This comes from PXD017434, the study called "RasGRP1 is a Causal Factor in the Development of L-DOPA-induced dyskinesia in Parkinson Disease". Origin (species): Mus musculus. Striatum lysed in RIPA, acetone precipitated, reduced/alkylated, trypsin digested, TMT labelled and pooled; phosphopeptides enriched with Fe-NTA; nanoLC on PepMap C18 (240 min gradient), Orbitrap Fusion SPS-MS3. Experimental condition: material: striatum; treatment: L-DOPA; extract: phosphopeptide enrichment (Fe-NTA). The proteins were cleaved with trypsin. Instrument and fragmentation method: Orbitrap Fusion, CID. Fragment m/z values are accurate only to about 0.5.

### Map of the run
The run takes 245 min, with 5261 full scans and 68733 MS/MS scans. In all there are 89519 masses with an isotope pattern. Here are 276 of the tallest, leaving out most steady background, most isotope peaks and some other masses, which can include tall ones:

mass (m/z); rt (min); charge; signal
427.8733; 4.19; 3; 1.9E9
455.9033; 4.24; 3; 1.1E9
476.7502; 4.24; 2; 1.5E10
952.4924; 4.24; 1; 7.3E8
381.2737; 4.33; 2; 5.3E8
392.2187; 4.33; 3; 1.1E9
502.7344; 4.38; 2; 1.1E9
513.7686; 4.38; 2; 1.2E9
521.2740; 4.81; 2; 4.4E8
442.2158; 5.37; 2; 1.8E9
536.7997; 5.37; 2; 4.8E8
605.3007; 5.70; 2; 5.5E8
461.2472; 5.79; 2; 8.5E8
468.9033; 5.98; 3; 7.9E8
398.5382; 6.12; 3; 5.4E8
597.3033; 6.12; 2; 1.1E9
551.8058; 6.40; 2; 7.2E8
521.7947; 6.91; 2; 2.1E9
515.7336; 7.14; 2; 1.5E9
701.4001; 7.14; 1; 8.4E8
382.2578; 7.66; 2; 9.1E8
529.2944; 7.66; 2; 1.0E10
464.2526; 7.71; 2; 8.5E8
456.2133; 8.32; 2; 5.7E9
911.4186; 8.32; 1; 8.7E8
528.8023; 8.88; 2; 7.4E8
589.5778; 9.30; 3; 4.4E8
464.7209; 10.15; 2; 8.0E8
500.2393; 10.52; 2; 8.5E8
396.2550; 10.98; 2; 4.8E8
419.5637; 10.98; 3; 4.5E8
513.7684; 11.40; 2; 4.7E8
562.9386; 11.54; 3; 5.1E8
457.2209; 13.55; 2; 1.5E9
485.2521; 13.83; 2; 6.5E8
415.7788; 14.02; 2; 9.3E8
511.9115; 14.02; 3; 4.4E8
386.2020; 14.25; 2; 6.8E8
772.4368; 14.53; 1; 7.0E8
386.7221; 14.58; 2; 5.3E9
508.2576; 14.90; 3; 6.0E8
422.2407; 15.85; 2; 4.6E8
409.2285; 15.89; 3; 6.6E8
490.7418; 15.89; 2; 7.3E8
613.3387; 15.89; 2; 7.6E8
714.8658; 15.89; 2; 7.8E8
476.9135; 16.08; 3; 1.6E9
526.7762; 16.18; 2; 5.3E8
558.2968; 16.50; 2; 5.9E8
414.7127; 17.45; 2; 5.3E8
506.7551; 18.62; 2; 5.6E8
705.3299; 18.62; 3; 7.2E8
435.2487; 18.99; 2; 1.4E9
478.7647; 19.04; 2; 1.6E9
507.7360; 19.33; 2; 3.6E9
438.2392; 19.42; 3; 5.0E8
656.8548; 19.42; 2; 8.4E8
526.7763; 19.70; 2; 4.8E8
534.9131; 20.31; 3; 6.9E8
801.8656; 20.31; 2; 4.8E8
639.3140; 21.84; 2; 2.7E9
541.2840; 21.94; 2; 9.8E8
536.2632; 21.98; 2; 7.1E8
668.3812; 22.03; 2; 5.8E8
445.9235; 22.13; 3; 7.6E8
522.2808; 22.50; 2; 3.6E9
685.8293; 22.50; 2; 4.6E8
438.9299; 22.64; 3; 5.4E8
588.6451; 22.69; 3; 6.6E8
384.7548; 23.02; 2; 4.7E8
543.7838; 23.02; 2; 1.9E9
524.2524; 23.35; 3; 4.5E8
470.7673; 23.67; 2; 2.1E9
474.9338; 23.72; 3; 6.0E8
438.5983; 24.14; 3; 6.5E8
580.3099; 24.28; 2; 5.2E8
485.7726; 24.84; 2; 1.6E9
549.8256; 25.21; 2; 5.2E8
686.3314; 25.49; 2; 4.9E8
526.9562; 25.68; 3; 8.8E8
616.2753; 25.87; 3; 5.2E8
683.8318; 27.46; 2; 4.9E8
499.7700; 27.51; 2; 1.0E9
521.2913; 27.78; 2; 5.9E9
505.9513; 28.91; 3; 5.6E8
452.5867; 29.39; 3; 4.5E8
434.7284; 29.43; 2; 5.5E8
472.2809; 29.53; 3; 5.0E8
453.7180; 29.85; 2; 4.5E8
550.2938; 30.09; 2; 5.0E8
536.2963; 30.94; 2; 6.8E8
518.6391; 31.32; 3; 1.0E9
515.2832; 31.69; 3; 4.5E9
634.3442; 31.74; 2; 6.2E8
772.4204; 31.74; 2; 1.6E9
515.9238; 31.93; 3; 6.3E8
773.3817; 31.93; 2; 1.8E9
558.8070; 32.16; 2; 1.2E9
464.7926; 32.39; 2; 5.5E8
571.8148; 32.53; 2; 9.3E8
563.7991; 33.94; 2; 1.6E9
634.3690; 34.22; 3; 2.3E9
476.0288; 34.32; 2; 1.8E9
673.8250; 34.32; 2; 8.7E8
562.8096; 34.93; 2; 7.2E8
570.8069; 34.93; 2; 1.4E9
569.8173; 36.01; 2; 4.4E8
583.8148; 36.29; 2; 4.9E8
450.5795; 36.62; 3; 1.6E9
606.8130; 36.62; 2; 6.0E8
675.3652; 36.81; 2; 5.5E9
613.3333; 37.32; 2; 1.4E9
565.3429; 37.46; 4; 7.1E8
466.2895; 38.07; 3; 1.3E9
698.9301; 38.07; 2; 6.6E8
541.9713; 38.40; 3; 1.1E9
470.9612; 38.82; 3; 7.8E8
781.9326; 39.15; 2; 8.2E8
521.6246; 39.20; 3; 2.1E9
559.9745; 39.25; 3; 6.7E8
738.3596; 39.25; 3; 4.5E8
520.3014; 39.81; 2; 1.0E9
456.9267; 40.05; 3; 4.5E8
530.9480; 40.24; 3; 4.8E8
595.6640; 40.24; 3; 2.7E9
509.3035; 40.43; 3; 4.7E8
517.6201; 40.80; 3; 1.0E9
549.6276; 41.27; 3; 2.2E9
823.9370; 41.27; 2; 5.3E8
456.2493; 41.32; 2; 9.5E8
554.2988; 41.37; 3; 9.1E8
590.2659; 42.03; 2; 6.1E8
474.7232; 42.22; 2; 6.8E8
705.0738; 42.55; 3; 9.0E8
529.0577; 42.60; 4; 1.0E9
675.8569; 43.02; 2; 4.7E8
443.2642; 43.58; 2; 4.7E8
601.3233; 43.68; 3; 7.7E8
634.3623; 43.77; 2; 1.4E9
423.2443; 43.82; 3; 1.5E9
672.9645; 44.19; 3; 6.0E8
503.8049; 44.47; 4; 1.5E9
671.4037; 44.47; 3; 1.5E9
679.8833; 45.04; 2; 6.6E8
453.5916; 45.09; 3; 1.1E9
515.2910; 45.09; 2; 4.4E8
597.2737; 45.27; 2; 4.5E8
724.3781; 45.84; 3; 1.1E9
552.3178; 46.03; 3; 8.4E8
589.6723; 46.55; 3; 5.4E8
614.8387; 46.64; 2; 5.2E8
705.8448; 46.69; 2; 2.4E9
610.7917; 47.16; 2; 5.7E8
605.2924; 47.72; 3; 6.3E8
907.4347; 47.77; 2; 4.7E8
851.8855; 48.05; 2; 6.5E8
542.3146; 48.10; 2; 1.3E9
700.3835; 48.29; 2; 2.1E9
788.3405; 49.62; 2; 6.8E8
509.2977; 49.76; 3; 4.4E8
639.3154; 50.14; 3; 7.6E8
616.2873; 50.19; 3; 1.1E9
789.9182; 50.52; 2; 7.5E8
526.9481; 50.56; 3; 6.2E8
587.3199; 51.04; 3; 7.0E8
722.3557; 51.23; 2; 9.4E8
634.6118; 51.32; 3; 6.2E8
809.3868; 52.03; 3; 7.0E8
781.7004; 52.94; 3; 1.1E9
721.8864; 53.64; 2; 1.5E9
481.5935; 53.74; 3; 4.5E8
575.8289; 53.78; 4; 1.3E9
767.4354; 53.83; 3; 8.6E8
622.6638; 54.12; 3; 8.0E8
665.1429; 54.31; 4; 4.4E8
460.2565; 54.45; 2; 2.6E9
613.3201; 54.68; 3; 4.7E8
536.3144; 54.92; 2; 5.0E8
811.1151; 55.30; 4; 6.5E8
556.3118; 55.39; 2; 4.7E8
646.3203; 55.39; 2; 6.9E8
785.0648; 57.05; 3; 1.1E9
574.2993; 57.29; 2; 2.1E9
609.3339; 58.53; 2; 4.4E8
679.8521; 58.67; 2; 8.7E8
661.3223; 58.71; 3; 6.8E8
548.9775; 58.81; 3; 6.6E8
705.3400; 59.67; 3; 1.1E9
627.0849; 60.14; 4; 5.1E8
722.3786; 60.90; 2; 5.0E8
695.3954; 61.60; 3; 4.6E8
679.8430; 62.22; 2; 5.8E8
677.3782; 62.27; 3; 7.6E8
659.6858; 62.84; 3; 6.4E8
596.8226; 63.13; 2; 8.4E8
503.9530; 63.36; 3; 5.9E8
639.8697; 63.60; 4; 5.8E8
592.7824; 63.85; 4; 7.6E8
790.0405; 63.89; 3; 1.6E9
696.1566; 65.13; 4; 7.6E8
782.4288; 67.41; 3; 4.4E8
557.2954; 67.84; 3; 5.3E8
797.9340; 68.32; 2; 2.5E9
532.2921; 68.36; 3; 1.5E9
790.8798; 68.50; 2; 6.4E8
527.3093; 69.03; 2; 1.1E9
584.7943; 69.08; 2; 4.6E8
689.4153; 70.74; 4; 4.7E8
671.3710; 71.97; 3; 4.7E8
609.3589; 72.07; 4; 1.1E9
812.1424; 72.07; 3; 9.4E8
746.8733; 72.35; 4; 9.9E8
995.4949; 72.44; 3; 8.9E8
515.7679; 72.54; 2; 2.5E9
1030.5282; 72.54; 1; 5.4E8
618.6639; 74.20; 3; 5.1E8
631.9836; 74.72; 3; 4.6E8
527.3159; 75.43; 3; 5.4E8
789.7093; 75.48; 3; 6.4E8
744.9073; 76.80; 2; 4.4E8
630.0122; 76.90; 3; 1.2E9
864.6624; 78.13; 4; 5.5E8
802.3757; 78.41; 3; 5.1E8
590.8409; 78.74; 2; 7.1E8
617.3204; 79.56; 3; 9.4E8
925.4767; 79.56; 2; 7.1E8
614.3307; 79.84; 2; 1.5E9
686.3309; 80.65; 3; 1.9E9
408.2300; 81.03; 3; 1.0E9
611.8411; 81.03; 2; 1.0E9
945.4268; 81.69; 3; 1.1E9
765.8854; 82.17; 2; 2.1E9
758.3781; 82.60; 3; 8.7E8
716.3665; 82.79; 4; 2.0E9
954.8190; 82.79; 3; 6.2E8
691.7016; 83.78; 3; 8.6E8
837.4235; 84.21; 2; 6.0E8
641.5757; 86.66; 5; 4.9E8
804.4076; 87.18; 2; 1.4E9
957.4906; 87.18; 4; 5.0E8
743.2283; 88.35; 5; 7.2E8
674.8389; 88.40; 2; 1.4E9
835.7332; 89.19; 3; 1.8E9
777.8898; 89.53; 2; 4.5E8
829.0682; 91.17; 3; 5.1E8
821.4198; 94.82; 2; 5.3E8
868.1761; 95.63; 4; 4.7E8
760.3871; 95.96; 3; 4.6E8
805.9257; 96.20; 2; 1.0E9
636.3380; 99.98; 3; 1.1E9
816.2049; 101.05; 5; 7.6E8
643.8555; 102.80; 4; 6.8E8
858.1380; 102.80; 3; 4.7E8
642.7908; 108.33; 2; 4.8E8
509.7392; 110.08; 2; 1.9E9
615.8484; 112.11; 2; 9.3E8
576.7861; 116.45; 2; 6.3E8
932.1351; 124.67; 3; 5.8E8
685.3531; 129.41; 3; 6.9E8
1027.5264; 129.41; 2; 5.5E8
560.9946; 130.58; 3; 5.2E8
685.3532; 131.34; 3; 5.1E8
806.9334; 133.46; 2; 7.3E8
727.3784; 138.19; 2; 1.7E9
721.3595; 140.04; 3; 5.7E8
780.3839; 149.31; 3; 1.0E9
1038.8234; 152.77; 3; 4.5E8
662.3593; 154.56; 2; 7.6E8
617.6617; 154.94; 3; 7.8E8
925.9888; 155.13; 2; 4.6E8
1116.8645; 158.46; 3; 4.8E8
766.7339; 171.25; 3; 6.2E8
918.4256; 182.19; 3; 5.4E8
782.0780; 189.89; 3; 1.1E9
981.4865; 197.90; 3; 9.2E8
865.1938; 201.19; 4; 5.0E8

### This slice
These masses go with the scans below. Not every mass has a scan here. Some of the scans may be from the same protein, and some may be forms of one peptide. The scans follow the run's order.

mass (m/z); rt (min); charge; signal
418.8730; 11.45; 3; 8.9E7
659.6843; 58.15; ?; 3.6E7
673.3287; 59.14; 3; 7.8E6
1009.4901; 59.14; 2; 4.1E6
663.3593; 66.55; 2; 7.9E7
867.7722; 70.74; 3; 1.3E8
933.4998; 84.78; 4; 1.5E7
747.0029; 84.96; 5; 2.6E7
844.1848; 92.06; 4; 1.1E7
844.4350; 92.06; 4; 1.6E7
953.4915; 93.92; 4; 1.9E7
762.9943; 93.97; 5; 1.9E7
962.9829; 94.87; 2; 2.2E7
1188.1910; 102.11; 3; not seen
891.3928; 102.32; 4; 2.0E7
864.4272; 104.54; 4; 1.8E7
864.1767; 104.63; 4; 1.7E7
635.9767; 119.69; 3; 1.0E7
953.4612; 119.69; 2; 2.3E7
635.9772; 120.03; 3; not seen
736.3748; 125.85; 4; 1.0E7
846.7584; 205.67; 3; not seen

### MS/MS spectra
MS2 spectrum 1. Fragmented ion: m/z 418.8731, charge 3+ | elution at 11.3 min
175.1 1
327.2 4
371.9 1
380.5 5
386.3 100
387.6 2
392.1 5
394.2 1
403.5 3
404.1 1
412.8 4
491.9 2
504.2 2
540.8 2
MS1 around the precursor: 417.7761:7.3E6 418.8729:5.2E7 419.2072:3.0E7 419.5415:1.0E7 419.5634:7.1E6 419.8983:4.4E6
Matched peaks:
  504.2 y4
  327.2 b4-H3PO4++
  392.1 b5-H3PO4++
  491.9 b7-H3PO4++
Top candidate: [TMT6plex]-RT[Phospho]PSEAER
Posterior probability: 60%
Other contenders: [TMT6plex]-RTPS[Phospho]EAER (35%)
From: Numb-like protein (Numbl, O08919)

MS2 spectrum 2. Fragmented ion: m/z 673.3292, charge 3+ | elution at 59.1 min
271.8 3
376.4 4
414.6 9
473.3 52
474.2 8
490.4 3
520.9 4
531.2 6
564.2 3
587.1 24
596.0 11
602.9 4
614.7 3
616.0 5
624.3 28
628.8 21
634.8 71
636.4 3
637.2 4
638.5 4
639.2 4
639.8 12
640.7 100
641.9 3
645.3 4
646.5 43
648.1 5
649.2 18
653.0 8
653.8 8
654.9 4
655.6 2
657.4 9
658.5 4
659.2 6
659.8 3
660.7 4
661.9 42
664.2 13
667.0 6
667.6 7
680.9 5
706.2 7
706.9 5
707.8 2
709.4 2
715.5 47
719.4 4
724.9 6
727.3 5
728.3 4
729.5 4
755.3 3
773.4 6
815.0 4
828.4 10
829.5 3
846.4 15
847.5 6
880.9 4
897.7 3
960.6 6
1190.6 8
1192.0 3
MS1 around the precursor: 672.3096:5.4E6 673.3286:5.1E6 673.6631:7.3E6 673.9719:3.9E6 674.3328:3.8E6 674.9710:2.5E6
Matched peaks:
  376.4 y1
  473.3 y2
  727.3 y4
  828.4 y5
  636.4 y9++
  846.4 b6
  1190.6 b9
  596.0 b9++
  271.8 y3-H3PO4++
  709.4 y4-H2O
  587.1 y8++ or b9-H2O++
  646.5 b10++ or b4
  640.7 prec-H3PO4+++
  474.2 y2 isotope
  829.5 y5 isotope
  847.5 b6 isotope
Top candidate: [TMT6plex]-EGETTVNTETSS[Phospho]PK[TMT6plex]
Posterior probability: 90%
Other contenders: [TMT6plex]-EGETTVNTETS[Phospho]SPK[TMT6plex] (10%)
From: Serine/threonine-protein kinase WNK3 (Wnk3, Q80XP9)

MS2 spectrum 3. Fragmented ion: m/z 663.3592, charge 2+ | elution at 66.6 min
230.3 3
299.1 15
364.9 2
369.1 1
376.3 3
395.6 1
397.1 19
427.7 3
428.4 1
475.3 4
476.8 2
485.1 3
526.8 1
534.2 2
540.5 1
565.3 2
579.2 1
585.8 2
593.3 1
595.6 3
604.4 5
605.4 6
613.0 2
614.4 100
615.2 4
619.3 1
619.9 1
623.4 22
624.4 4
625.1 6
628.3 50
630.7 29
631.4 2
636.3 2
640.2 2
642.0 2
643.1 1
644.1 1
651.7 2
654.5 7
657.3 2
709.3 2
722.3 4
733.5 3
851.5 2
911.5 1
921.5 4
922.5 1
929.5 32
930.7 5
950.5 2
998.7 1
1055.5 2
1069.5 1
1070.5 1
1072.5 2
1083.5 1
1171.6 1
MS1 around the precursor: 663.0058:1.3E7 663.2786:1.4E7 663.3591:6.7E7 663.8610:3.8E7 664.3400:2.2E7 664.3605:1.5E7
Matched peaks:
  376.3 y1
  475.3 y2
  604.4 y3
  733.5 y4
  929.5 y6
  397.1 b1
  722.3 b4
  950.5 b6
  614.4 prec-H3PO4++
  654.5 prec-H2O++
  930.7 y6 isotope
Top candidate: [TMT6plex]-S[Phospho]PVEEVK[TMT6plex]
Posterior probability: 70%
Other contenders: none found

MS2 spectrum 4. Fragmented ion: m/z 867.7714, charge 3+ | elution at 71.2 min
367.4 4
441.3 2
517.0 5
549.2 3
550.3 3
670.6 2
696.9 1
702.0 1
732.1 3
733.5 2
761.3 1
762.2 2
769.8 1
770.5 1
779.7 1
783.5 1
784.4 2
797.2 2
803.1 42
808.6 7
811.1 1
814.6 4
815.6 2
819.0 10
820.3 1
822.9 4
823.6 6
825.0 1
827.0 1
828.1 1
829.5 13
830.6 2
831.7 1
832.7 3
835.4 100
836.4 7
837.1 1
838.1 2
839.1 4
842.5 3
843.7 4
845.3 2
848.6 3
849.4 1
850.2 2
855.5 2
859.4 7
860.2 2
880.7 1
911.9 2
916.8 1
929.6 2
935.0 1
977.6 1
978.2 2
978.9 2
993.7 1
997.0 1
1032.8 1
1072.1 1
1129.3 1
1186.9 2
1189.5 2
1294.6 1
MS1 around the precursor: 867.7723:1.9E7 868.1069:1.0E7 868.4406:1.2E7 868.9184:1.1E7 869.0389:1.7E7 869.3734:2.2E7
Matched peaks: no ion series assigned
Top candidate: unassigned

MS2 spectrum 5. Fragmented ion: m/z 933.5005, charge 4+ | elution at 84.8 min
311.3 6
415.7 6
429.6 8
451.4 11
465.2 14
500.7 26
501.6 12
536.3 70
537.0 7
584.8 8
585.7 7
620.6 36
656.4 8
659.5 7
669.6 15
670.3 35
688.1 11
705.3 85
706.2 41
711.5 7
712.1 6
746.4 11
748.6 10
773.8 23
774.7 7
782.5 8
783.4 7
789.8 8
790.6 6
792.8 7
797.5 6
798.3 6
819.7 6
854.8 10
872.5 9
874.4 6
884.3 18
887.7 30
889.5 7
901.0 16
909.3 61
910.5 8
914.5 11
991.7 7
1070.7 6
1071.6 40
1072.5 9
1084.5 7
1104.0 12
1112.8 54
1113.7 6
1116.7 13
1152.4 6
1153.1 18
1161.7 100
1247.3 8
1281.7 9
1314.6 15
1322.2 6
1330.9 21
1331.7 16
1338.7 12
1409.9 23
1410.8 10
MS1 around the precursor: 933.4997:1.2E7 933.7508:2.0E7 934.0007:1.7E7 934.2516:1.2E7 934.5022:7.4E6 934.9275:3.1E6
Matched peaks:
  746.4 y5
  1314.6 y11
  1084.5 y19++
  1161.7 y21++
  1330.9 y25++
  465.2 b5++
  500.7 b6++
  1071.6 b7
  536.3 b7++
  584.8 b8++
  620.6 b9++
  1338.7 b10
  670.3 b10++
  1409.9 b11
  705.3 b11++
  782.5 b13++
  1104.0 y20-H2O++
  1281.7 y25-H3PO4++
  1116.7 b20-H2O++
  872.5 b23+++ or b24-H3PO4+++
  1112.8 y20++ or y21-H3PO4++
  909.3 prec-H3PO4++++
  1072.5 b7 isotope
  1410.8 b11 isotope
Top candidate: [TMT6plex]-K[TMT6plex]AEAAAAPAVAPGPAQPGHVS[Phospho]PTPATTSPGEK[TMT6plex]
Posterior probability: 85%
Other contenders: [TMT6plex]-K[TMT6plex]AEAAAAPAVAPGPAQPGHVSPT[Phospho]PATTSPGEK[TMT6plex] (10%)
From: Numb-like protein (Numbl, O08919)

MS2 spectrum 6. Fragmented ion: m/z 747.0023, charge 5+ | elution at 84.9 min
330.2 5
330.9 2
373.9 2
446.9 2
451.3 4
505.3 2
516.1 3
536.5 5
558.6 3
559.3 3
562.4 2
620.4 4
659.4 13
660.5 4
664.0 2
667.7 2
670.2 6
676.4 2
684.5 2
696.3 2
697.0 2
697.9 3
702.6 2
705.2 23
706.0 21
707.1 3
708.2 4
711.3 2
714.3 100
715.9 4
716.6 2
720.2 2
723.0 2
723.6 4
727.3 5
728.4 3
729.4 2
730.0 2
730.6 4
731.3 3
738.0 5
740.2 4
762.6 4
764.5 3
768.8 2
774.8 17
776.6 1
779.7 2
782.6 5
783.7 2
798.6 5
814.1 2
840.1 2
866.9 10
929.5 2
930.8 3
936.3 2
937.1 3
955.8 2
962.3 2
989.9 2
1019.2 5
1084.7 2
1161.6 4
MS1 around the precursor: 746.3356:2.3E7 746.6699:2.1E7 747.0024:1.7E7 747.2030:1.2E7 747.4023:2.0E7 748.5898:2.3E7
Matched peaks:
  505.3 y2
  562.4 y3
  659.4 y4
  1161.6 y21++
  774.8 y21+++
  705.2 b11++
  866.9 b15++ or b23-NH3+++
  660.5 y4 isotope
Top candidate: [TMT6plex]-K[TMT6plex]AEAAAAPAVAPGPAQPGHVSPT[Phospho]PATTSPGEK[TMT6plex]
Posterior probability: 35%
Other contenders: [TMT6plex]-K[TMT6plex]AEAAAAPAVAPGPAQPGHVS[Phospho]PTPATTSPGEK[TMT6plex] (30%); [TMT6plex]-K[TMT6plex]AEAAAAPAVAPGPAQPGHVSPTPATTS[Phospho]PGEK[TMT6plex] (20%)
From: Numb-like protein (Numbl, O08919)

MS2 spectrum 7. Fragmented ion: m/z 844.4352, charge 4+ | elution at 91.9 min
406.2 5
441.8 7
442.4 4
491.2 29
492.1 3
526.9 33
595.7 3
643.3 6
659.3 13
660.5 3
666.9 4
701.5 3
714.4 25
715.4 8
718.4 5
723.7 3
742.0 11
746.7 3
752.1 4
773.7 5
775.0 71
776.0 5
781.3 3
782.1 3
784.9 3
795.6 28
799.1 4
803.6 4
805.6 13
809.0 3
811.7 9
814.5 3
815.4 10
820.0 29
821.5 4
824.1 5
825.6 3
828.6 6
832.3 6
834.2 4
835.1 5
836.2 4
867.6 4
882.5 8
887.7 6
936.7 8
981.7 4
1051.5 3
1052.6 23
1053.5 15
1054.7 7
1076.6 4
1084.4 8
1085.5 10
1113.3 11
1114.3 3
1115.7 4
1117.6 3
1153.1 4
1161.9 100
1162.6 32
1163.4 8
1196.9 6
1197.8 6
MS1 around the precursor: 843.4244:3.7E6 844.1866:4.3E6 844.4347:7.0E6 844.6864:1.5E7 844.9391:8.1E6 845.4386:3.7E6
Matched peaks:
  659.3 y4
  1113.3 y20++
  1161.9 y21++
  775.0 y21+++
  643.3 b5
  714.4 b6
  882.5 b8
  491.2 b9++
  1052.6 b10
  526.9 b10++
  715.4 b6 isotope
  1053.5 b10 isotope
Top candidate: [TMT6plex]-AEAAAAPAVAPGPAQPGHVS[Phospho]PTPATTSPGEK[TMT6plex] via the M+1 peak
Posterior probability: 35%
Other contenders: [TMT6plex]-AEAAAAPAVAPGPAQPGHVSPTPATTS[Phospho]PGEK[TMT6plex] via the M+1 peak (25%); [TMT6plex]-AEAAAAPAVAPGPAQPGHVSPT[Phospho]PATTSPGEK[TMT6plex] via the M+1 peak (15%); [TMT6plex]-AEAAAAPAVAPGPAQPGHVSPTPATT[Phospho]SPGEK[TMT6plex] via the M+1 peak (5%)
From: Numb-like protein (Numbl, O08919)

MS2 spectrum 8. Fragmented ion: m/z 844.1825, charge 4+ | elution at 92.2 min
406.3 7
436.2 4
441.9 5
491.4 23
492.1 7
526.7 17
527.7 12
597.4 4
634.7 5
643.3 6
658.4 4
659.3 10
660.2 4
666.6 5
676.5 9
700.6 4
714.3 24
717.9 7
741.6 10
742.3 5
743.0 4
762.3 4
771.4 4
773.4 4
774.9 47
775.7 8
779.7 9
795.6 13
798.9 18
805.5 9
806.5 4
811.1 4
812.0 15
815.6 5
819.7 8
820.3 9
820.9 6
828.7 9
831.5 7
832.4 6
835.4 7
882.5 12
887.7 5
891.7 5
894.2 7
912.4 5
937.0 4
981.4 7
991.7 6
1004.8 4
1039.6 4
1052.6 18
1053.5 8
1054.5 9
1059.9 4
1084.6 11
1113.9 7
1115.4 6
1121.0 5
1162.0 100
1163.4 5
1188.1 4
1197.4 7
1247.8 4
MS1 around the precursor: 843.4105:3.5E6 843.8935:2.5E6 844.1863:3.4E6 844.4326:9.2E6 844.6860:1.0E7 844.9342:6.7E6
Compared with scan 5, the neutral mass is about 357.27 Da lighter. Shared peaks include scan 5's y19++ and y21++. Shifted by that mass, divided by the ion's charge: scan 5's b7 to 714.3 (b6 here), b10++ to 491.4 (b9++ here), b11 to 1052.6 (b10 here).
Matched peaks:
  659.3 y4
  741.6 y12++
  1084.6 y19++
  1162.0 y21++
  774.9 y21+++
  643.3 b5
  714.3 b6
  882.5 b8
  491.4 b9++
  1052.6 b10
  798.9 y23-H3PO4+++ or y22+++
  660.2 y4 isotope
  1053.5 b10 isotope
Top candidate: [TMT6plex]-AEAAAAPAVAPGPAQPGHVSPTPATTS[Phospho]PGEK[TMT6plex]
Posterior probability: 60%
Other contenders: [TMT6plex]-AEAAAAPAVAPGPAQPGHVS[Phospho]PTPATTSPGEK[TMT6plex] (10%); [TMT6plex]-AEAAAAPAVAPGPAQPGHVSPT[Phospho]PATTSPGEK[TMT6plex] (5%); [TMT6plex]-AEAAAAPAVAPGPAQPGHVSPTPATT[Phospho]SPGEK[TMT6plex] (5%)
From: Numb-like protein (Numbl, O08919)

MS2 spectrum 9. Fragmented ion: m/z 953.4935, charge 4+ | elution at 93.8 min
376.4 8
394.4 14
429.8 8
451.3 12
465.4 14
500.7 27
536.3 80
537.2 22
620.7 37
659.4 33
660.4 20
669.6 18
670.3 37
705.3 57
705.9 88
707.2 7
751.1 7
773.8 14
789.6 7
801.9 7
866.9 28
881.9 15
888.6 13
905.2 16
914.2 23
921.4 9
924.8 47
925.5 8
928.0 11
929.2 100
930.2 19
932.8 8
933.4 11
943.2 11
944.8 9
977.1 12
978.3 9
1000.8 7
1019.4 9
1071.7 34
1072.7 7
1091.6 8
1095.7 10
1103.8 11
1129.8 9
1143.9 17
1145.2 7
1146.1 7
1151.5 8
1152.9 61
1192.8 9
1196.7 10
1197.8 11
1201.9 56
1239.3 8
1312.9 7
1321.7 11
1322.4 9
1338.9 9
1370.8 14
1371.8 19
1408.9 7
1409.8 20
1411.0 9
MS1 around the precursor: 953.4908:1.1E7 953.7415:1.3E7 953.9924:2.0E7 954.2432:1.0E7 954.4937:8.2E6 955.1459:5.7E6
Matched peaks:
  376.4 y1
  659.4 y4
  1196.7 y9
  1152.9 y20++
  1201.9 y21++
  1322.4 y24++
  1370.8 y25++
  914.2 y25+++
  394.4 b3++
  429.8 b4++
  465.4 b5++
  1000.8 b6
  500.7 b6++
  1071.7 b7
  536.3 b7++
  620.7 b9++
  1338.9 b10
  670.3 b10++
  1409.8 b11
  705.9 b11++
  1151.5 b8-NH3
  905.2 b24+++ or y26-H3PO4+++
  1321.7 y25-H3PO4++ or b10-NH3
  929.2 prec-H3PO4++++
  1072.7 b7 isotope
  1411.0 b11 isotope
Top candidate: [TMT6plex]-K[TMT6plex]AEAAAAPAVAPGPAQPGHVS[Phospho]PTPATTS[Phospho]PGEK[TMT6plex]
Posterior probability: 45%
Other contenders: [TMT6plex]-K[TMT6plex]AEAAAAPAVAPGPAQPGHVSPT[Phospho]PATTS[Phospho]PGEK[TMT6plex] (30%)
From: Numb-like protein (Numbl, O08919), if the peptide is right

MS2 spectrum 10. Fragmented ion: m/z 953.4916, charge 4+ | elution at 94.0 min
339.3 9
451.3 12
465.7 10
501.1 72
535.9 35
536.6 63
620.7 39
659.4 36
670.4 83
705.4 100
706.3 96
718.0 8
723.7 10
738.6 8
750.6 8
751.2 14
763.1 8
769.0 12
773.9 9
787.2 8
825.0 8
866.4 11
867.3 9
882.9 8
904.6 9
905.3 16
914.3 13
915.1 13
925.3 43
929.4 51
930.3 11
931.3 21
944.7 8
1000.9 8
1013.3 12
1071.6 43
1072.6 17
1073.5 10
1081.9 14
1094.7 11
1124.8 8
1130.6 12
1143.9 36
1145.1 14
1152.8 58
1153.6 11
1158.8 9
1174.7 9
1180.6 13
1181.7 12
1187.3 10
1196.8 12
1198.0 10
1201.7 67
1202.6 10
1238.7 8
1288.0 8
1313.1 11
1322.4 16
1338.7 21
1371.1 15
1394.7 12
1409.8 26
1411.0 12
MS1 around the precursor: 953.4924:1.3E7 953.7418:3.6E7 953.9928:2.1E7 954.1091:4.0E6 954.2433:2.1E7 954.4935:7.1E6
Relative to scan 5, this peptide measures about 79.96 Da heavier. The peaks in common include that scan's b7, b7++, b9++, b10, b10++, b11 and b11++. Moved by the same mass, divided by the ion's charge: that scan's y11 to 1394.7, y19++ to 1124.8, y21++ to 1201.7, y25++ to 1371.1.
Matched peaks:
  659.4 y4
  1394.7 y11
  1124.8 y19++
  1201.7 y21++
  1322.4 y24++
  1371.1 y25++
  914.3 y25+++
  1071.6 b7
  536.6 b7++
  620.7 b9++
  1338.7 b10
  670.4 b10++
  1409.8 b11
  705.4 b11++
  866.4 b15++
  763.1 y20-H2O+++
  1313.1 y24-H2O++
  465.7 y7-H3PO4++ or b5++
  501.1 b6++ or y8-H3PO4++
  718.0 b19+++ or y18+++
  769.0 y20+++ or y21-H3PO4+++
  1152.8 y20++ or y21-H3PO4++
  929.4 prec-H3PO4++++
  1072.6 b7 isotope
Top candidate: [TMT6plex]-K[TMT6plex]AEAAAAPAVAPGPAQPGHVS[Phospho]PTPATTS[Phospho]PGEK[TMT6plex]
Posterior probability: 65%
Other contenders: [TMT6plex]-K[TMT6plex]AEAAAAPAVAPGPAQPGHVSPT[Phospho]PATTS[Phospho]PGEK[TMT6plex] (10%); [TMT6plex]-K[TMT6plex]AEAAAAPAVAPGPAQPGHVS[Phospho]PTPATT[Phospho]SPGEK[TMT6plex] (10%); [TMT6plex]-K[TMT6plex]AEAAAAPAVAPGPAQPGHVS[Phospho]PTPAT[Phospho]TSPGEK[TMT6plex] (5%)
From: Numb-like protein (Numbl, O08919)

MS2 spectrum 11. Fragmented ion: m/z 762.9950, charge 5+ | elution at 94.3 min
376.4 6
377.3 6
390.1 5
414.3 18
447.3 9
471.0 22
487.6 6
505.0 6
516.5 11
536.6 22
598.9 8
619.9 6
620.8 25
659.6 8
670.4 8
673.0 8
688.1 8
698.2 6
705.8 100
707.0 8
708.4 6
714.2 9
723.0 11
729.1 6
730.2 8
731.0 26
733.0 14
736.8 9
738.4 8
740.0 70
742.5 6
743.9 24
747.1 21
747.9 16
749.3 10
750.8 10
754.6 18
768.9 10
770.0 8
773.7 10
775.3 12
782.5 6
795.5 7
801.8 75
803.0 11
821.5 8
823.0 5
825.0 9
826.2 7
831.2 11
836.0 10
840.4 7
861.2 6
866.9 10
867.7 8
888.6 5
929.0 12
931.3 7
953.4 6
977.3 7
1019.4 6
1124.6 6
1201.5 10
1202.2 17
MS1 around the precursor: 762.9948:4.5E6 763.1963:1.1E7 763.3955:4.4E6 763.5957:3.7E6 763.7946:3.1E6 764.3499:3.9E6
Matched peaks:
  376.4 y1
  659.6 y4
  598.9 y9++
  1124.6 y19++
  1201.5 y21++
  801.8 y21+++
  536.6 b7++
  705.8 b11++
  831.2 b14++ or y13++
Top candidate: [TMT6plex]-K[TMT6plex]AEAAAAPAVAPGPAQPGHVS[Phospho]PTPATTS[Phospho]PGEK[TMT6plex]
Posterior probability: 45%
Other contenders: [TMT6plex]-K[TMT6plex]AEAAAAPAVAPGPAQPGHVSPT[Phospho]PATTS[Phospho]PGEK[TMT6plex] (20%); [TMT6plex]-K[TMT6plex]AEAAAAPAVAPGPAQPGHVS[Phospho]PT[Phospho]PATTSPGEK[TMT6plex] (5%)
From: Numb-like protein (Numbl, O08919), if the peptide is right

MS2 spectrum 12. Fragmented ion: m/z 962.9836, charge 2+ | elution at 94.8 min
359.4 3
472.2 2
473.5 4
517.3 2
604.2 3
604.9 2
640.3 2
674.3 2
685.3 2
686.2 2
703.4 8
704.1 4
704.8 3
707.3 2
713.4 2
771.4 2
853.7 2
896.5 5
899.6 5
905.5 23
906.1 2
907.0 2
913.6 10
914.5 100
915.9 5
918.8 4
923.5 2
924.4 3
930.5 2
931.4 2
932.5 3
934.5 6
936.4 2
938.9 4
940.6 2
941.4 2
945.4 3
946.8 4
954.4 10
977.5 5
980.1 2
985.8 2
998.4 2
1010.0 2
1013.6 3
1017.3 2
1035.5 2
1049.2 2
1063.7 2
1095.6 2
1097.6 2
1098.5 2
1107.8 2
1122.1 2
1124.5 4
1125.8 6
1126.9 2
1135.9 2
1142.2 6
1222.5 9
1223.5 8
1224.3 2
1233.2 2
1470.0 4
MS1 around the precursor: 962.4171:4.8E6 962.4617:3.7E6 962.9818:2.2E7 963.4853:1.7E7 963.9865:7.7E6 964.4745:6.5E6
Matched peaks:
  359.4 y3
  1222.5 y12
  704.8 y14++
  604.2 b4
  703.4 b5
  913.6 b7
  1124.5 y12-H3PO4
Top candidate: [TMT6plex]-VTSSVPLPSGGTSS[Phospho]PSR
Posterior probability: 60%
Other contenders: [TMT6plex]-VTSSVPLPSGGTS[Phospho]SPSR (15%); [TMT6plex]-VTSSVPLPSGGT[Phospho]SSPSR (10%); [TMT6plex]-VTSSVPLPSGGTSSPS[Phospho]R (5%)
From: Sorting nexin-17 (Snx17, Q8BVL3)

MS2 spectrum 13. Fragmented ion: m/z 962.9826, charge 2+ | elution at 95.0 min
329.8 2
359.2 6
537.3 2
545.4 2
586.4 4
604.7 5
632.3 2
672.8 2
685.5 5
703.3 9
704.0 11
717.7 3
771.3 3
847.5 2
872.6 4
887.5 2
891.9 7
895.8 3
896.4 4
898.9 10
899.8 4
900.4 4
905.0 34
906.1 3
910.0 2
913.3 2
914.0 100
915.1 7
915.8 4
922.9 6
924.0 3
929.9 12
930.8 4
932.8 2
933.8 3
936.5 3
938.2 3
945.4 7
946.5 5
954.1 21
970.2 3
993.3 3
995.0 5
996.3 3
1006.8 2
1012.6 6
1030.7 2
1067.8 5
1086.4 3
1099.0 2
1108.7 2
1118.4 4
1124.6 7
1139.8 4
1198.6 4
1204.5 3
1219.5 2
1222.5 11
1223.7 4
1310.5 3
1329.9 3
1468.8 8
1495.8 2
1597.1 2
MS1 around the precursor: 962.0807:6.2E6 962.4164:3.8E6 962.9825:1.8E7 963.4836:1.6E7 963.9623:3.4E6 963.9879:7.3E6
Matched peaks:
  359.2 y3
  771.3 y7
  1012.6 y10
  1222.5 y12
  1495.8 y15
  703.3 b5
  1108.7 y11-NH3
  1124.6 y12-H3PO4
  1204.5 y12-H2O
  586.4 b4-H2O
  685.5 b5-H2O
  895.8 b7-H2O
  1468.8 b14-H3PO4
  914.0 prec-H3PO4++
  954.1 prec-H2O++
Top candidate: [TMT6plex]-VTSSVPLPSGGTSS[Phospho]PSR
Posterior probability: 75%
Other contenders: [TMT6plex]-VTSSVPLPSGGTS[Phospho]SPSR (10%); [TMT6plex]-VTSSVPLPSGGT[Phospho]SSPSR (5%)
From: Sorting nexin-17 (Snx17, Q8BVL3)

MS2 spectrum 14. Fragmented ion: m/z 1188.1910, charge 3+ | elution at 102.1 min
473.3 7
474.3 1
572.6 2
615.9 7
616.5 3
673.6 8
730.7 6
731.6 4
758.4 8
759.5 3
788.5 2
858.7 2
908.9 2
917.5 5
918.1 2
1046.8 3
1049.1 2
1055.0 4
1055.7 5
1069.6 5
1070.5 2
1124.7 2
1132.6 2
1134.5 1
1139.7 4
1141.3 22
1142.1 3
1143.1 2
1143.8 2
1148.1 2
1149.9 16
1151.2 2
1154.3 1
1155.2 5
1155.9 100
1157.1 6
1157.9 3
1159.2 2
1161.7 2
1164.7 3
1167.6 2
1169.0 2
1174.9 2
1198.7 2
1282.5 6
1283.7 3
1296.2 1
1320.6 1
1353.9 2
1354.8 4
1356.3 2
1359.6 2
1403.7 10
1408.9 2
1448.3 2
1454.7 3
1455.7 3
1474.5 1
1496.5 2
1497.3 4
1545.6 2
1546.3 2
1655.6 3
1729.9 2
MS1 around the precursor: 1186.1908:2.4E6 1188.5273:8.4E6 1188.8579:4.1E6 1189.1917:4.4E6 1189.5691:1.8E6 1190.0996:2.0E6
Matched peaks:
  473.3 y2
  758.4 y5
  615.9 y7++
  673.6 y8++
  917.5 y12++
  1055.0 y14++
  1141.3 y16++
  1167.6 b7
  1282.5 b8
  1454.7 b10
  1069.6 b7-H3PO4
  1155.9 prec-H3PO4+++
  474.3 y2 isotope
  759.5 y5 isotope
  1070.5 b7-H3PO4 isotope
  1455.7 b10 isotope
Top candidate: [TMT6plex]-EELEQQT[Phospho]DGDC[Carbamidomethyl]DEEDDDK[TMT6plex]DGEVPK[TMT6plex]
Posterior probability: 99%
Other contenders: none found
From: Translocation protein SEC62 (Sec62, Q8BU14)

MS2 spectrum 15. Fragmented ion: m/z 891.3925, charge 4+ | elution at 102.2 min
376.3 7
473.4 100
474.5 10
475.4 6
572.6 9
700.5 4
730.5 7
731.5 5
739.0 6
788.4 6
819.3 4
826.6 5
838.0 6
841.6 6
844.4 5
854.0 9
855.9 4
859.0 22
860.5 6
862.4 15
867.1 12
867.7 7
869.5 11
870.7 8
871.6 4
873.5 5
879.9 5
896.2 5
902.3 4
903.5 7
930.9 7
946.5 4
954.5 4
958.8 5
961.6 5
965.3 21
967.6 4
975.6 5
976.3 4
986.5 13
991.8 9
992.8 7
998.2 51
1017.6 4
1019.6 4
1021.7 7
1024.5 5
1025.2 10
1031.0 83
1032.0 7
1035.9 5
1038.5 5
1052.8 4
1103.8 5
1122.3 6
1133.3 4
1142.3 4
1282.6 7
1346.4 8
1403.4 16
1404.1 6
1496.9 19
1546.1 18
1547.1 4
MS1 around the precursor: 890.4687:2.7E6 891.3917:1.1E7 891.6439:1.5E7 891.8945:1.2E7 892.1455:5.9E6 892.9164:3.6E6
Matched peaks:
  376.3 y1
  473.4 y2
  572.6 y3
  873.5 y6
  788.4 y10++
  730.5 b4
  986.5 b6
  1282.6 b8
  1403.4 b19++
  1546.1 b22++
  1496.9 b22-H3PO4++
  867.1 prec-H3PO4++++
  474.5 y2 isotope
Top candidate: [TMT6plex]-EELEQQT[Phospho]DGDC[Carbamidomethyl]DEEDDDK[TMT6plex]DGEVPK[TMT6plex]
Posterior probability: 90%
Other contenders: none found
From: Translocation protein SEC62 (Sec62, Q8BU14)

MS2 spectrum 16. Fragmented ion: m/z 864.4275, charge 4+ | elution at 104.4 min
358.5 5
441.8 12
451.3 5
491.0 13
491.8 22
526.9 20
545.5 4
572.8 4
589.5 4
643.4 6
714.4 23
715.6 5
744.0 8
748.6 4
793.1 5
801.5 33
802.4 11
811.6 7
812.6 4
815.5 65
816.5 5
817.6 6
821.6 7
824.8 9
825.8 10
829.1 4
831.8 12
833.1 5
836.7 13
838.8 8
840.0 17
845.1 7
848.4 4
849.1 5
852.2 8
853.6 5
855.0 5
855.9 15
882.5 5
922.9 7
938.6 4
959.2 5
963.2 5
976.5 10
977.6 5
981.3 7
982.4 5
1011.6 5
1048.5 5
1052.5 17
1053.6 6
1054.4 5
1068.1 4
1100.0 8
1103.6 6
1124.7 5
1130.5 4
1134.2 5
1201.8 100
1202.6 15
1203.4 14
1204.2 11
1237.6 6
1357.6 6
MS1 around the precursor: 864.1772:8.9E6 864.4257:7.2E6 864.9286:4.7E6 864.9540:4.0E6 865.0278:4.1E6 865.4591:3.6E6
Matched peaks:
  976.5 y16++
  1124.7 y19++
  1201.8 y21++
  801.5 y21+++
  643.4 b5
  714.4 b6
  811.6 b7
  882.5 b8
  441.8 b8++
  1052.5 b10
  526.9 b10++
  829.1 b17++
  840.0 prec-H3PO4++++
  715.6 b6 isotope
  812.6 b7 isotope
  1053.6 b10 isotope
Top candidate: [TMT6plex]-AEAAAAPAVAPGPAQPGHVS[Phospho]PTPATTS[Phospho]PGEK[TMT6plex] via the M+1 peak
Posterior probability: 40%
Other contenders: [TMT6plex]-AEAAAAPAVAPGPAQPGHVSPT[Phospho]PATTS[Phospho]PGEK[TMT6plex] via the M+1 peak (20%); [TMT6plex]-AEAAAAPAVAPGPAQPGHVSPTPATT[Phospho]S[Phospho]PGEK[TMT6plex] via the M+1 peak (5%); [TMT6plex]-AEAAAAPAVAPGPAQPGHVSPTPAT[Phospho]TS[Phospho]PGEK[TMT6plex] via the M+1 peak (5%)
From: Numb-like protein (Numbl, O08919), if the peptide is right

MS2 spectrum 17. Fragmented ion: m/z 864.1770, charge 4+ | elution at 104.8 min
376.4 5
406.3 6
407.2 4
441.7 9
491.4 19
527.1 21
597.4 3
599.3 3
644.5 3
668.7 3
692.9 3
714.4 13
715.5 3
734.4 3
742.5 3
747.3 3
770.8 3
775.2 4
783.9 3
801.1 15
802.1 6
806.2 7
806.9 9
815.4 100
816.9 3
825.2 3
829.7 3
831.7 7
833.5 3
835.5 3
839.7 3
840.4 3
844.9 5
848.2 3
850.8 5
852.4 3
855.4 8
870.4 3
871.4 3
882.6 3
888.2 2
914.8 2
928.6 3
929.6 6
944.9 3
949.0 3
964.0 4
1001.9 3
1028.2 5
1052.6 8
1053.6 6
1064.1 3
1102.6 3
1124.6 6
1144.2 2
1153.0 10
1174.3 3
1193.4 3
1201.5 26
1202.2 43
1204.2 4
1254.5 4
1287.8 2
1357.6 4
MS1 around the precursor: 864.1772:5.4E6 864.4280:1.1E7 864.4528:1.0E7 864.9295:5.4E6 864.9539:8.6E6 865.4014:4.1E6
Matched peaks:
  376.4 y1
  1124.6 y19++
  1153.0 y20++
  1201.5 y21++
  714.4 b6
  882.6 b8
  441.7 b8++
  491.4 b9++
  1052.6 b10
  527.1 b10++
  715.5 b6 isotope
  1053.6 b10 isotope
Top candidate: [TMT6plex]-AEAAAAPAVAPGPAQPGHVS[Phospho]PTPATTS[Phospho]PGEK[TMT6plex]
Posterior probability: 50%
Other contenders: [TMT6plex]-AEAAAAPAVAPGPAQPGHVSPT[Phospho]PATTS[Phospho]PGEK[TMT6plex] (20%); [TMT6plex]-AEAAAAPAVAPGPAQPGHVS[Phospho]PT[Phospho]PATTSPGEK[TMT6plex] (5%); [TMT6plex]-AEAAAAPAVAPGPAQPGHVS[Phospho]PTPATT[Phospho]SPGEK[TMT6plex] (5%)
From: Numb-like protein (Numbl, O08919), if the peptide is right

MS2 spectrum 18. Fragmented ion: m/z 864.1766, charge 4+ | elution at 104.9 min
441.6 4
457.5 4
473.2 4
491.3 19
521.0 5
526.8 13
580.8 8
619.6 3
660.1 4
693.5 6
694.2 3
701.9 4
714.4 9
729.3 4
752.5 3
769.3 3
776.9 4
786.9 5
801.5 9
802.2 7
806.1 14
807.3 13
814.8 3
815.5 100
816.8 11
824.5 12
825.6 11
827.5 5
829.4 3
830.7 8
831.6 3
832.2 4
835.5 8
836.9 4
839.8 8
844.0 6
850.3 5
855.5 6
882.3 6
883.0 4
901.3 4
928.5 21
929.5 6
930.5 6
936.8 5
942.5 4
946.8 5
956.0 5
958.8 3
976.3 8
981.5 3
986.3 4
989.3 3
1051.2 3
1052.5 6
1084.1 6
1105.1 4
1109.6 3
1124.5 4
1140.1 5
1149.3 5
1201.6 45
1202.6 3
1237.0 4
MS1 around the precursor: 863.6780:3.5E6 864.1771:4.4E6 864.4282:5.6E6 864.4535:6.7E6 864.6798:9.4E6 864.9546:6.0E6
Matched peaks:
  1124.5 y19++
  1201.6 y21++
  801.5 y21+++
  714.4 b6
  491.3 b9++
  1052.5 b10
  526.8 b10++
  930.5 y7-H3PO4
  839.8 prec-H3PO4++++
Top candidate: [TMT6plex]-AEAAAAPAVAPGPAQPGHVS[Phospho]PTPATTS[Phospho]PGEK[TMT6plex]
Posterior probability: 45%
Other contenders: [TMT6plex]-AEAAAAPAVAPGPAQPGHVSPT[Phospho]PATTS[Phospho]PGEK[TMT6plex] (20%); [TMT6plex]-AEAAAAPAVAPGPAQPGHVS[Phospho]PTPATT[Phospho]SPGEK[TMT6plex] (5%)
From: Numb-like protein (Numbl, O08919), if the peptide is right

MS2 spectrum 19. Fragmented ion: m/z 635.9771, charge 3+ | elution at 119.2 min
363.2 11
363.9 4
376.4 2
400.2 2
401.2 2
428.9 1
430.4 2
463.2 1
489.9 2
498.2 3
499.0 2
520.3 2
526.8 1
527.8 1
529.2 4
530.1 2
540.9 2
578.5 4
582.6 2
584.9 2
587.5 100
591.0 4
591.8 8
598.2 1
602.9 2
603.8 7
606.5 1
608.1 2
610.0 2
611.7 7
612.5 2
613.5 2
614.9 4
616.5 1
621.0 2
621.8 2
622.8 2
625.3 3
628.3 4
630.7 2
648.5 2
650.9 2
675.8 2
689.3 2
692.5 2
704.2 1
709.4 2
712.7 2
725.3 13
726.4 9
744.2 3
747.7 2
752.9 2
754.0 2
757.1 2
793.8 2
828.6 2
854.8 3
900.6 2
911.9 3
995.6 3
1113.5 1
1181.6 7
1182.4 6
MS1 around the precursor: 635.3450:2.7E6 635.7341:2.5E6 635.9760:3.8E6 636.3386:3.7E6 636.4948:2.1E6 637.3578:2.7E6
Matched peaks:
  628.3 y6
  725.3 y7
  363.2 y7++
  520.3 y11++
  995.6 b7
  1181.6 b9
  754.0 b12++
  591.0 b10-H3PO4++
Top candidate: [TMT6plex]-S[Phospho]LELN[Deamidated]GAGEPVEGAPR
Posterior probability: 90%
Other contenders: none found
From: Striatin-4 (Strn4, P58404)

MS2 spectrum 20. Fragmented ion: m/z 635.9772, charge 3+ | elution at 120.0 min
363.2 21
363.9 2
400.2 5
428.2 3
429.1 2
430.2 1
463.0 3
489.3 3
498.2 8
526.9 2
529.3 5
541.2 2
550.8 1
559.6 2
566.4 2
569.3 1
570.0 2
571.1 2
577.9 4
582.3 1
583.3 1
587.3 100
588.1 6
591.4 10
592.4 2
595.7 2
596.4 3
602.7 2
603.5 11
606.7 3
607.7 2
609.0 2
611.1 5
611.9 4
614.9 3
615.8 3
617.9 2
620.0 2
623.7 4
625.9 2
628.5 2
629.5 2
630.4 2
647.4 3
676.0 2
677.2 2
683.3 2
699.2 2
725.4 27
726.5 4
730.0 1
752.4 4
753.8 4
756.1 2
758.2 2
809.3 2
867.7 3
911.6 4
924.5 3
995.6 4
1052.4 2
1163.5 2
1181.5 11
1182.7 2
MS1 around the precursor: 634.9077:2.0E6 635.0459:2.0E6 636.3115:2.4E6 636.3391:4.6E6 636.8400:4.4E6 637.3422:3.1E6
The same precursor as scan 19. Recurring here: scan 19's b7, b9, y6, y7 and y7++.
Matched peaks:
  400.2 y4
  529.3 y5
  628.5 y6
  725.4 y7
  363.2 y7++
  911.6 y9
  577.9 y12++
  752.4 b4
  924.5 b6
  995.6 b7
  526.9 b8++
  1181.5 b9
  591.4 b9++
  603.5 prec-H3PO4+++
  726.5 y7 isotope
  1182.7 b9 isotope
Top candidate: [TMT6plex]-S[Phospho]LELN[Deamidated]GAGEPVEGAPR
Posterior probability: 90%
Other contenders: none found
From: Striatin-4 (Strn4, P58404)

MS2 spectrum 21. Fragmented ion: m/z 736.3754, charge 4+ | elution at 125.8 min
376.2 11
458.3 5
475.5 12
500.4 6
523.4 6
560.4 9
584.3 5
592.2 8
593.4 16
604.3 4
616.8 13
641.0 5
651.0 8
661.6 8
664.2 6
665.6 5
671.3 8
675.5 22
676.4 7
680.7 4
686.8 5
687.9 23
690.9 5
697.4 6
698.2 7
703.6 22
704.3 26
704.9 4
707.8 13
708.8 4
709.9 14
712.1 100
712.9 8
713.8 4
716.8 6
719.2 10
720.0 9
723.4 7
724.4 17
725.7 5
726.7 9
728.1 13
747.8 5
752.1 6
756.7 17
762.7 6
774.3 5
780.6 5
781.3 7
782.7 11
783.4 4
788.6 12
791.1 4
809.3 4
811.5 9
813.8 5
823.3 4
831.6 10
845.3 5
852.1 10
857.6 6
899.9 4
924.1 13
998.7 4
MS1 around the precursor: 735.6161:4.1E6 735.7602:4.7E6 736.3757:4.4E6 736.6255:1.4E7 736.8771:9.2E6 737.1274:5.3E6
Matched peaks:
  376.2 y1
  475.5 y2
  675.5 y4
  788.6 y5
  998.7 y7
  831.6 y12++
  671.3 b4
  857.6 b6
  811.5 b12++
  641.0 b10-H3PO4++
  704.9 b11-H3PO4++
  924.1 b14-H3PO4++
  719.2 y10++ or b16+++
  782.7 y12-H3PO4++ or y11++
  712.1 prec-H3PO4++++
  676.4 y4 isotope
Top candidate: [TMT6plex]-LDNVGETRS[Phospho]PQDRS[Phospho]PILAEVK[TMT6plex]
Posterior probability: 85%
Other contenders: [TMT6plex]-LDNVGET[Phospho]RSPQDRS[Phospho]PILAEVK[TMT6plex] (10%)
From: Voltage-gated delayed rectifier potassium channel KCNH1 (Kcnh1, Q60603)

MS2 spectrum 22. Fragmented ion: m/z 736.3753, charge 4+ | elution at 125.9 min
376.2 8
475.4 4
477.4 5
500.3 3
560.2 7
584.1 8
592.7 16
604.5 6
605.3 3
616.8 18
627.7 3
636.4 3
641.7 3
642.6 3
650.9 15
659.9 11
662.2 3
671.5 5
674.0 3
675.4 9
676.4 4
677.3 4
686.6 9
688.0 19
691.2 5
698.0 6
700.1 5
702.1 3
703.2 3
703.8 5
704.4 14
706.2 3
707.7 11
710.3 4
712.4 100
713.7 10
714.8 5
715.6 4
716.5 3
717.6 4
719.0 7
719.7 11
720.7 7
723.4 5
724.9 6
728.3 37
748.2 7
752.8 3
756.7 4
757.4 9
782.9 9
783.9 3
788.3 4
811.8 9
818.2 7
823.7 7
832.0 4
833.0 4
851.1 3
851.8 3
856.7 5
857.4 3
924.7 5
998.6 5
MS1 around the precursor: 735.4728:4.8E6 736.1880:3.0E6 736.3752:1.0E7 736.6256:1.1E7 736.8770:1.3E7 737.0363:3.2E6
Same precursor as scan 21 and at about the same time. Recurring here: scan 21's b6, b12++, y1, y2, y4 and y7.
Matched peaks:
  376.2 y1
  475.4 y2
  675.4 y4
  998.6 y7
  782.9 y11++
  728.3 b5
  857.4 b6
  811.8 b12++
  592.7 b9-H3PO4++
  676.4 y4 isotope
Top candidate: [TMT6plex]-LDNVGETRS[Phospho]PQDRS[Phospho]PILAEVK[TMT6plex]
Posterior probability: 80%
Other contenders: [TMT6plex]-LDNVGET[Phospho]RSPQDRS[Phospho]PILAEVK[TMT6plex] (15%)
From: Voltage-gated delayed rectifier potassium channel KCNH1 (Kcnh1, Q60603)

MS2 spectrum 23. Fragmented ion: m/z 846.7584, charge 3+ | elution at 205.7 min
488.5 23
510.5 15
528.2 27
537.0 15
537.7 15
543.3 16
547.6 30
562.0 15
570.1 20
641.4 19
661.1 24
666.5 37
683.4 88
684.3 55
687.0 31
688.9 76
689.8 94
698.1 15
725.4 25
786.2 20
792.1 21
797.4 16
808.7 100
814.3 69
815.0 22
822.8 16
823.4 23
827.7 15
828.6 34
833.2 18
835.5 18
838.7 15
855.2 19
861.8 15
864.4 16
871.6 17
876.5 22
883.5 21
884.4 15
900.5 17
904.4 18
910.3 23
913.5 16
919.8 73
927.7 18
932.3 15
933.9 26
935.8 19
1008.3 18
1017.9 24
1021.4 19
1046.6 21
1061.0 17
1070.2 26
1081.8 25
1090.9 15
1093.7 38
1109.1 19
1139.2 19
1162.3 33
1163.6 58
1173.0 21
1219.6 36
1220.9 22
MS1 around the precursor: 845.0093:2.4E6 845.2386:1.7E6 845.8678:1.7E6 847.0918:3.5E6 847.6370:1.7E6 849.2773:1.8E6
Matched peaks:
  683.4 y6
  883.5 y8
  1093.7 y10
  688.9 y13++
  900.5 y18++
  1162.3 b12
  1219.6 b13
  828.6 b17++
  641.4 b7-H3PO4
  814.3 prec-H3PO4+++
  884.4 y8 isotope
Top candidate: [TMT6plex]-GGGGGGS[Phospho]PGPTAGPEPLSLPGILHF
Posterior probability: 55%
Other contenders: none found
From: Striatin-4 (Strn4, P58404), if the peptide is right

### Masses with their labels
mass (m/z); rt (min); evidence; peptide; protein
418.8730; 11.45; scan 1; [TMT6plex]-RT[Phospho]PSEAER (site uncertain); Numbl
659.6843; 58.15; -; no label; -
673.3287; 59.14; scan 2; [TMT6plex]-EGETTVNTETSS[Phospho]PK[TMT6plex] (site uncertain); Wnk3
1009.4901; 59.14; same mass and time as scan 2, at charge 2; [TMT6plex]-EGETTVNTETSS[Phospho]PK[TMT6plex] (site uncertain); Wnk3
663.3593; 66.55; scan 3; [TMT6plex]-S[Phospho]PVEEVK[TMT6plex] (uncertain); -
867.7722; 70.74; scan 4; no label; -
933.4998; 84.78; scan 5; [TMT6plex]-K[TMT6plex]AEAAAAPAVAPGPAQPGHVS[Phospho]PTPATTSPGEK[TMT6plex] (site uncertain); Numbl
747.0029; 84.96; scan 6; [TMT6plex]-K[TMT6plex]AEAAAAPAVAPGPAQPGHVSPT[Phospho]PATTSPGEK[TMT6plex] (site uncertain); Numbl
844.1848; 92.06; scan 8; [TMT6plex]-AEAAAAPAVAPGPAQPGHVSPTPATTS[Phospho]PGEK[TMT6plex] (site uncertain); Numbl
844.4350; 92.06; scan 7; [TMT6plex]-AEAAAAPAVAPGPAQPGHVS[Phospho]PTPATTSPGEK[TMT6plex] via the M+1 peak (site uncertain); Numbl
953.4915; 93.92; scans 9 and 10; [TMT6plex]-K[TMT6plex]AEAAAAPAVAPGPAQPGHVS[Phospho]PTPATTS[Phospho]PGEK[TMT6plex] (site uncertain); Numbl
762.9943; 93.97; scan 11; [TMT6plex]-K[TMT6plex]AEAAAAPAVAPGPAQPGHVS[Phospho]PTPATTS[Phospho]PGEK[TMT6plex] (only a guess); Numbl, if the peptide is right
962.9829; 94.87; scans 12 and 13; [TMT6plex]-VTSSVPLPSGGTSS[Phospho]PSR (site uncertain); Snx17
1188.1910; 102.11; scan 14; [TMT6plex]-EELEQQT[Phospho]DGDC[Carbamidomethyl]DEEDDDK[TMT6plex]DGEVPK[TMT6plex]; Sec62
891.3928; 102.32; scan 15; [TMT6plex]-EELEQQT[Phospho]DGDC[Carbamidomethyl]DEEDDDK[TMT6plex]DGEVPK[TMT6plex]; Sec62
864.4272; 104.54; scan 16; [TMT6plex]-AEAAAAPAVAPGPAQPGHVS[Phospho]PTPATTS[Phospho]PGEK[TMT6plex] via the M+1 peak (only a guess); Numbl, if the peptide is right
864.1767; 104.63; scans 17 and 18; [TMT6plex]-AEAAAAPAVAPGPAQPGHVS[Phospho]PTPATTS[Phospho]PGEK[TMT6plex] (only a guess); Numbl, if the peptide is right
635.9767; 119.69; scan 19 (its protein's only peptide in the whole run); [TMT6plex]-S[Phospho]LELN[Deamidated]GAGEPVEGAPR; Strn4 (rests on one peptide)
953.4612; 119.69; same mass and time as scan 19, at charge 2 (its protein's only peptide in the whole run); [TMT6plex]-S[Phospho]LELN[Deamidated]GAGEPVEGAPR; Strn4 (rests on one peptide)
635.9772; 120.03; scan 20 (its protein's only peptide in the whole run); [TMT6plex]-S[Phospho]LELN[Deamidated]GAGEPVEGAPR; Strn4 (rests on one peptide)
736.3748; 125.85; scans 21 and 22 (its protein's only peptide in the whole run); [TMT6plex]-LDNVGETRS[Phospho]PQDRS[Phospho]PILAEVK[TMT6plex] (site uncertain); Kcnh1 (rests on one peptide)
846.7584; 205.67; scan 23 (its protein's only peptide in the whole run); [TMT6plex]-GGGGGGS[Phospho]PGPTAGPEPLSLPGILHF (uncertain); Strn4, if the peptide is right (rests on one peptide)

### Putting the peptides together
- Scans 1, 5, 6, 7, 8 and 10: 3 peptides of Numb-like protein (Numbl, O08919). These scans cover residues 243-274 and 408-415 of its 604 residues. Scans 9, 11, 16, 17 and 18 may belong here too.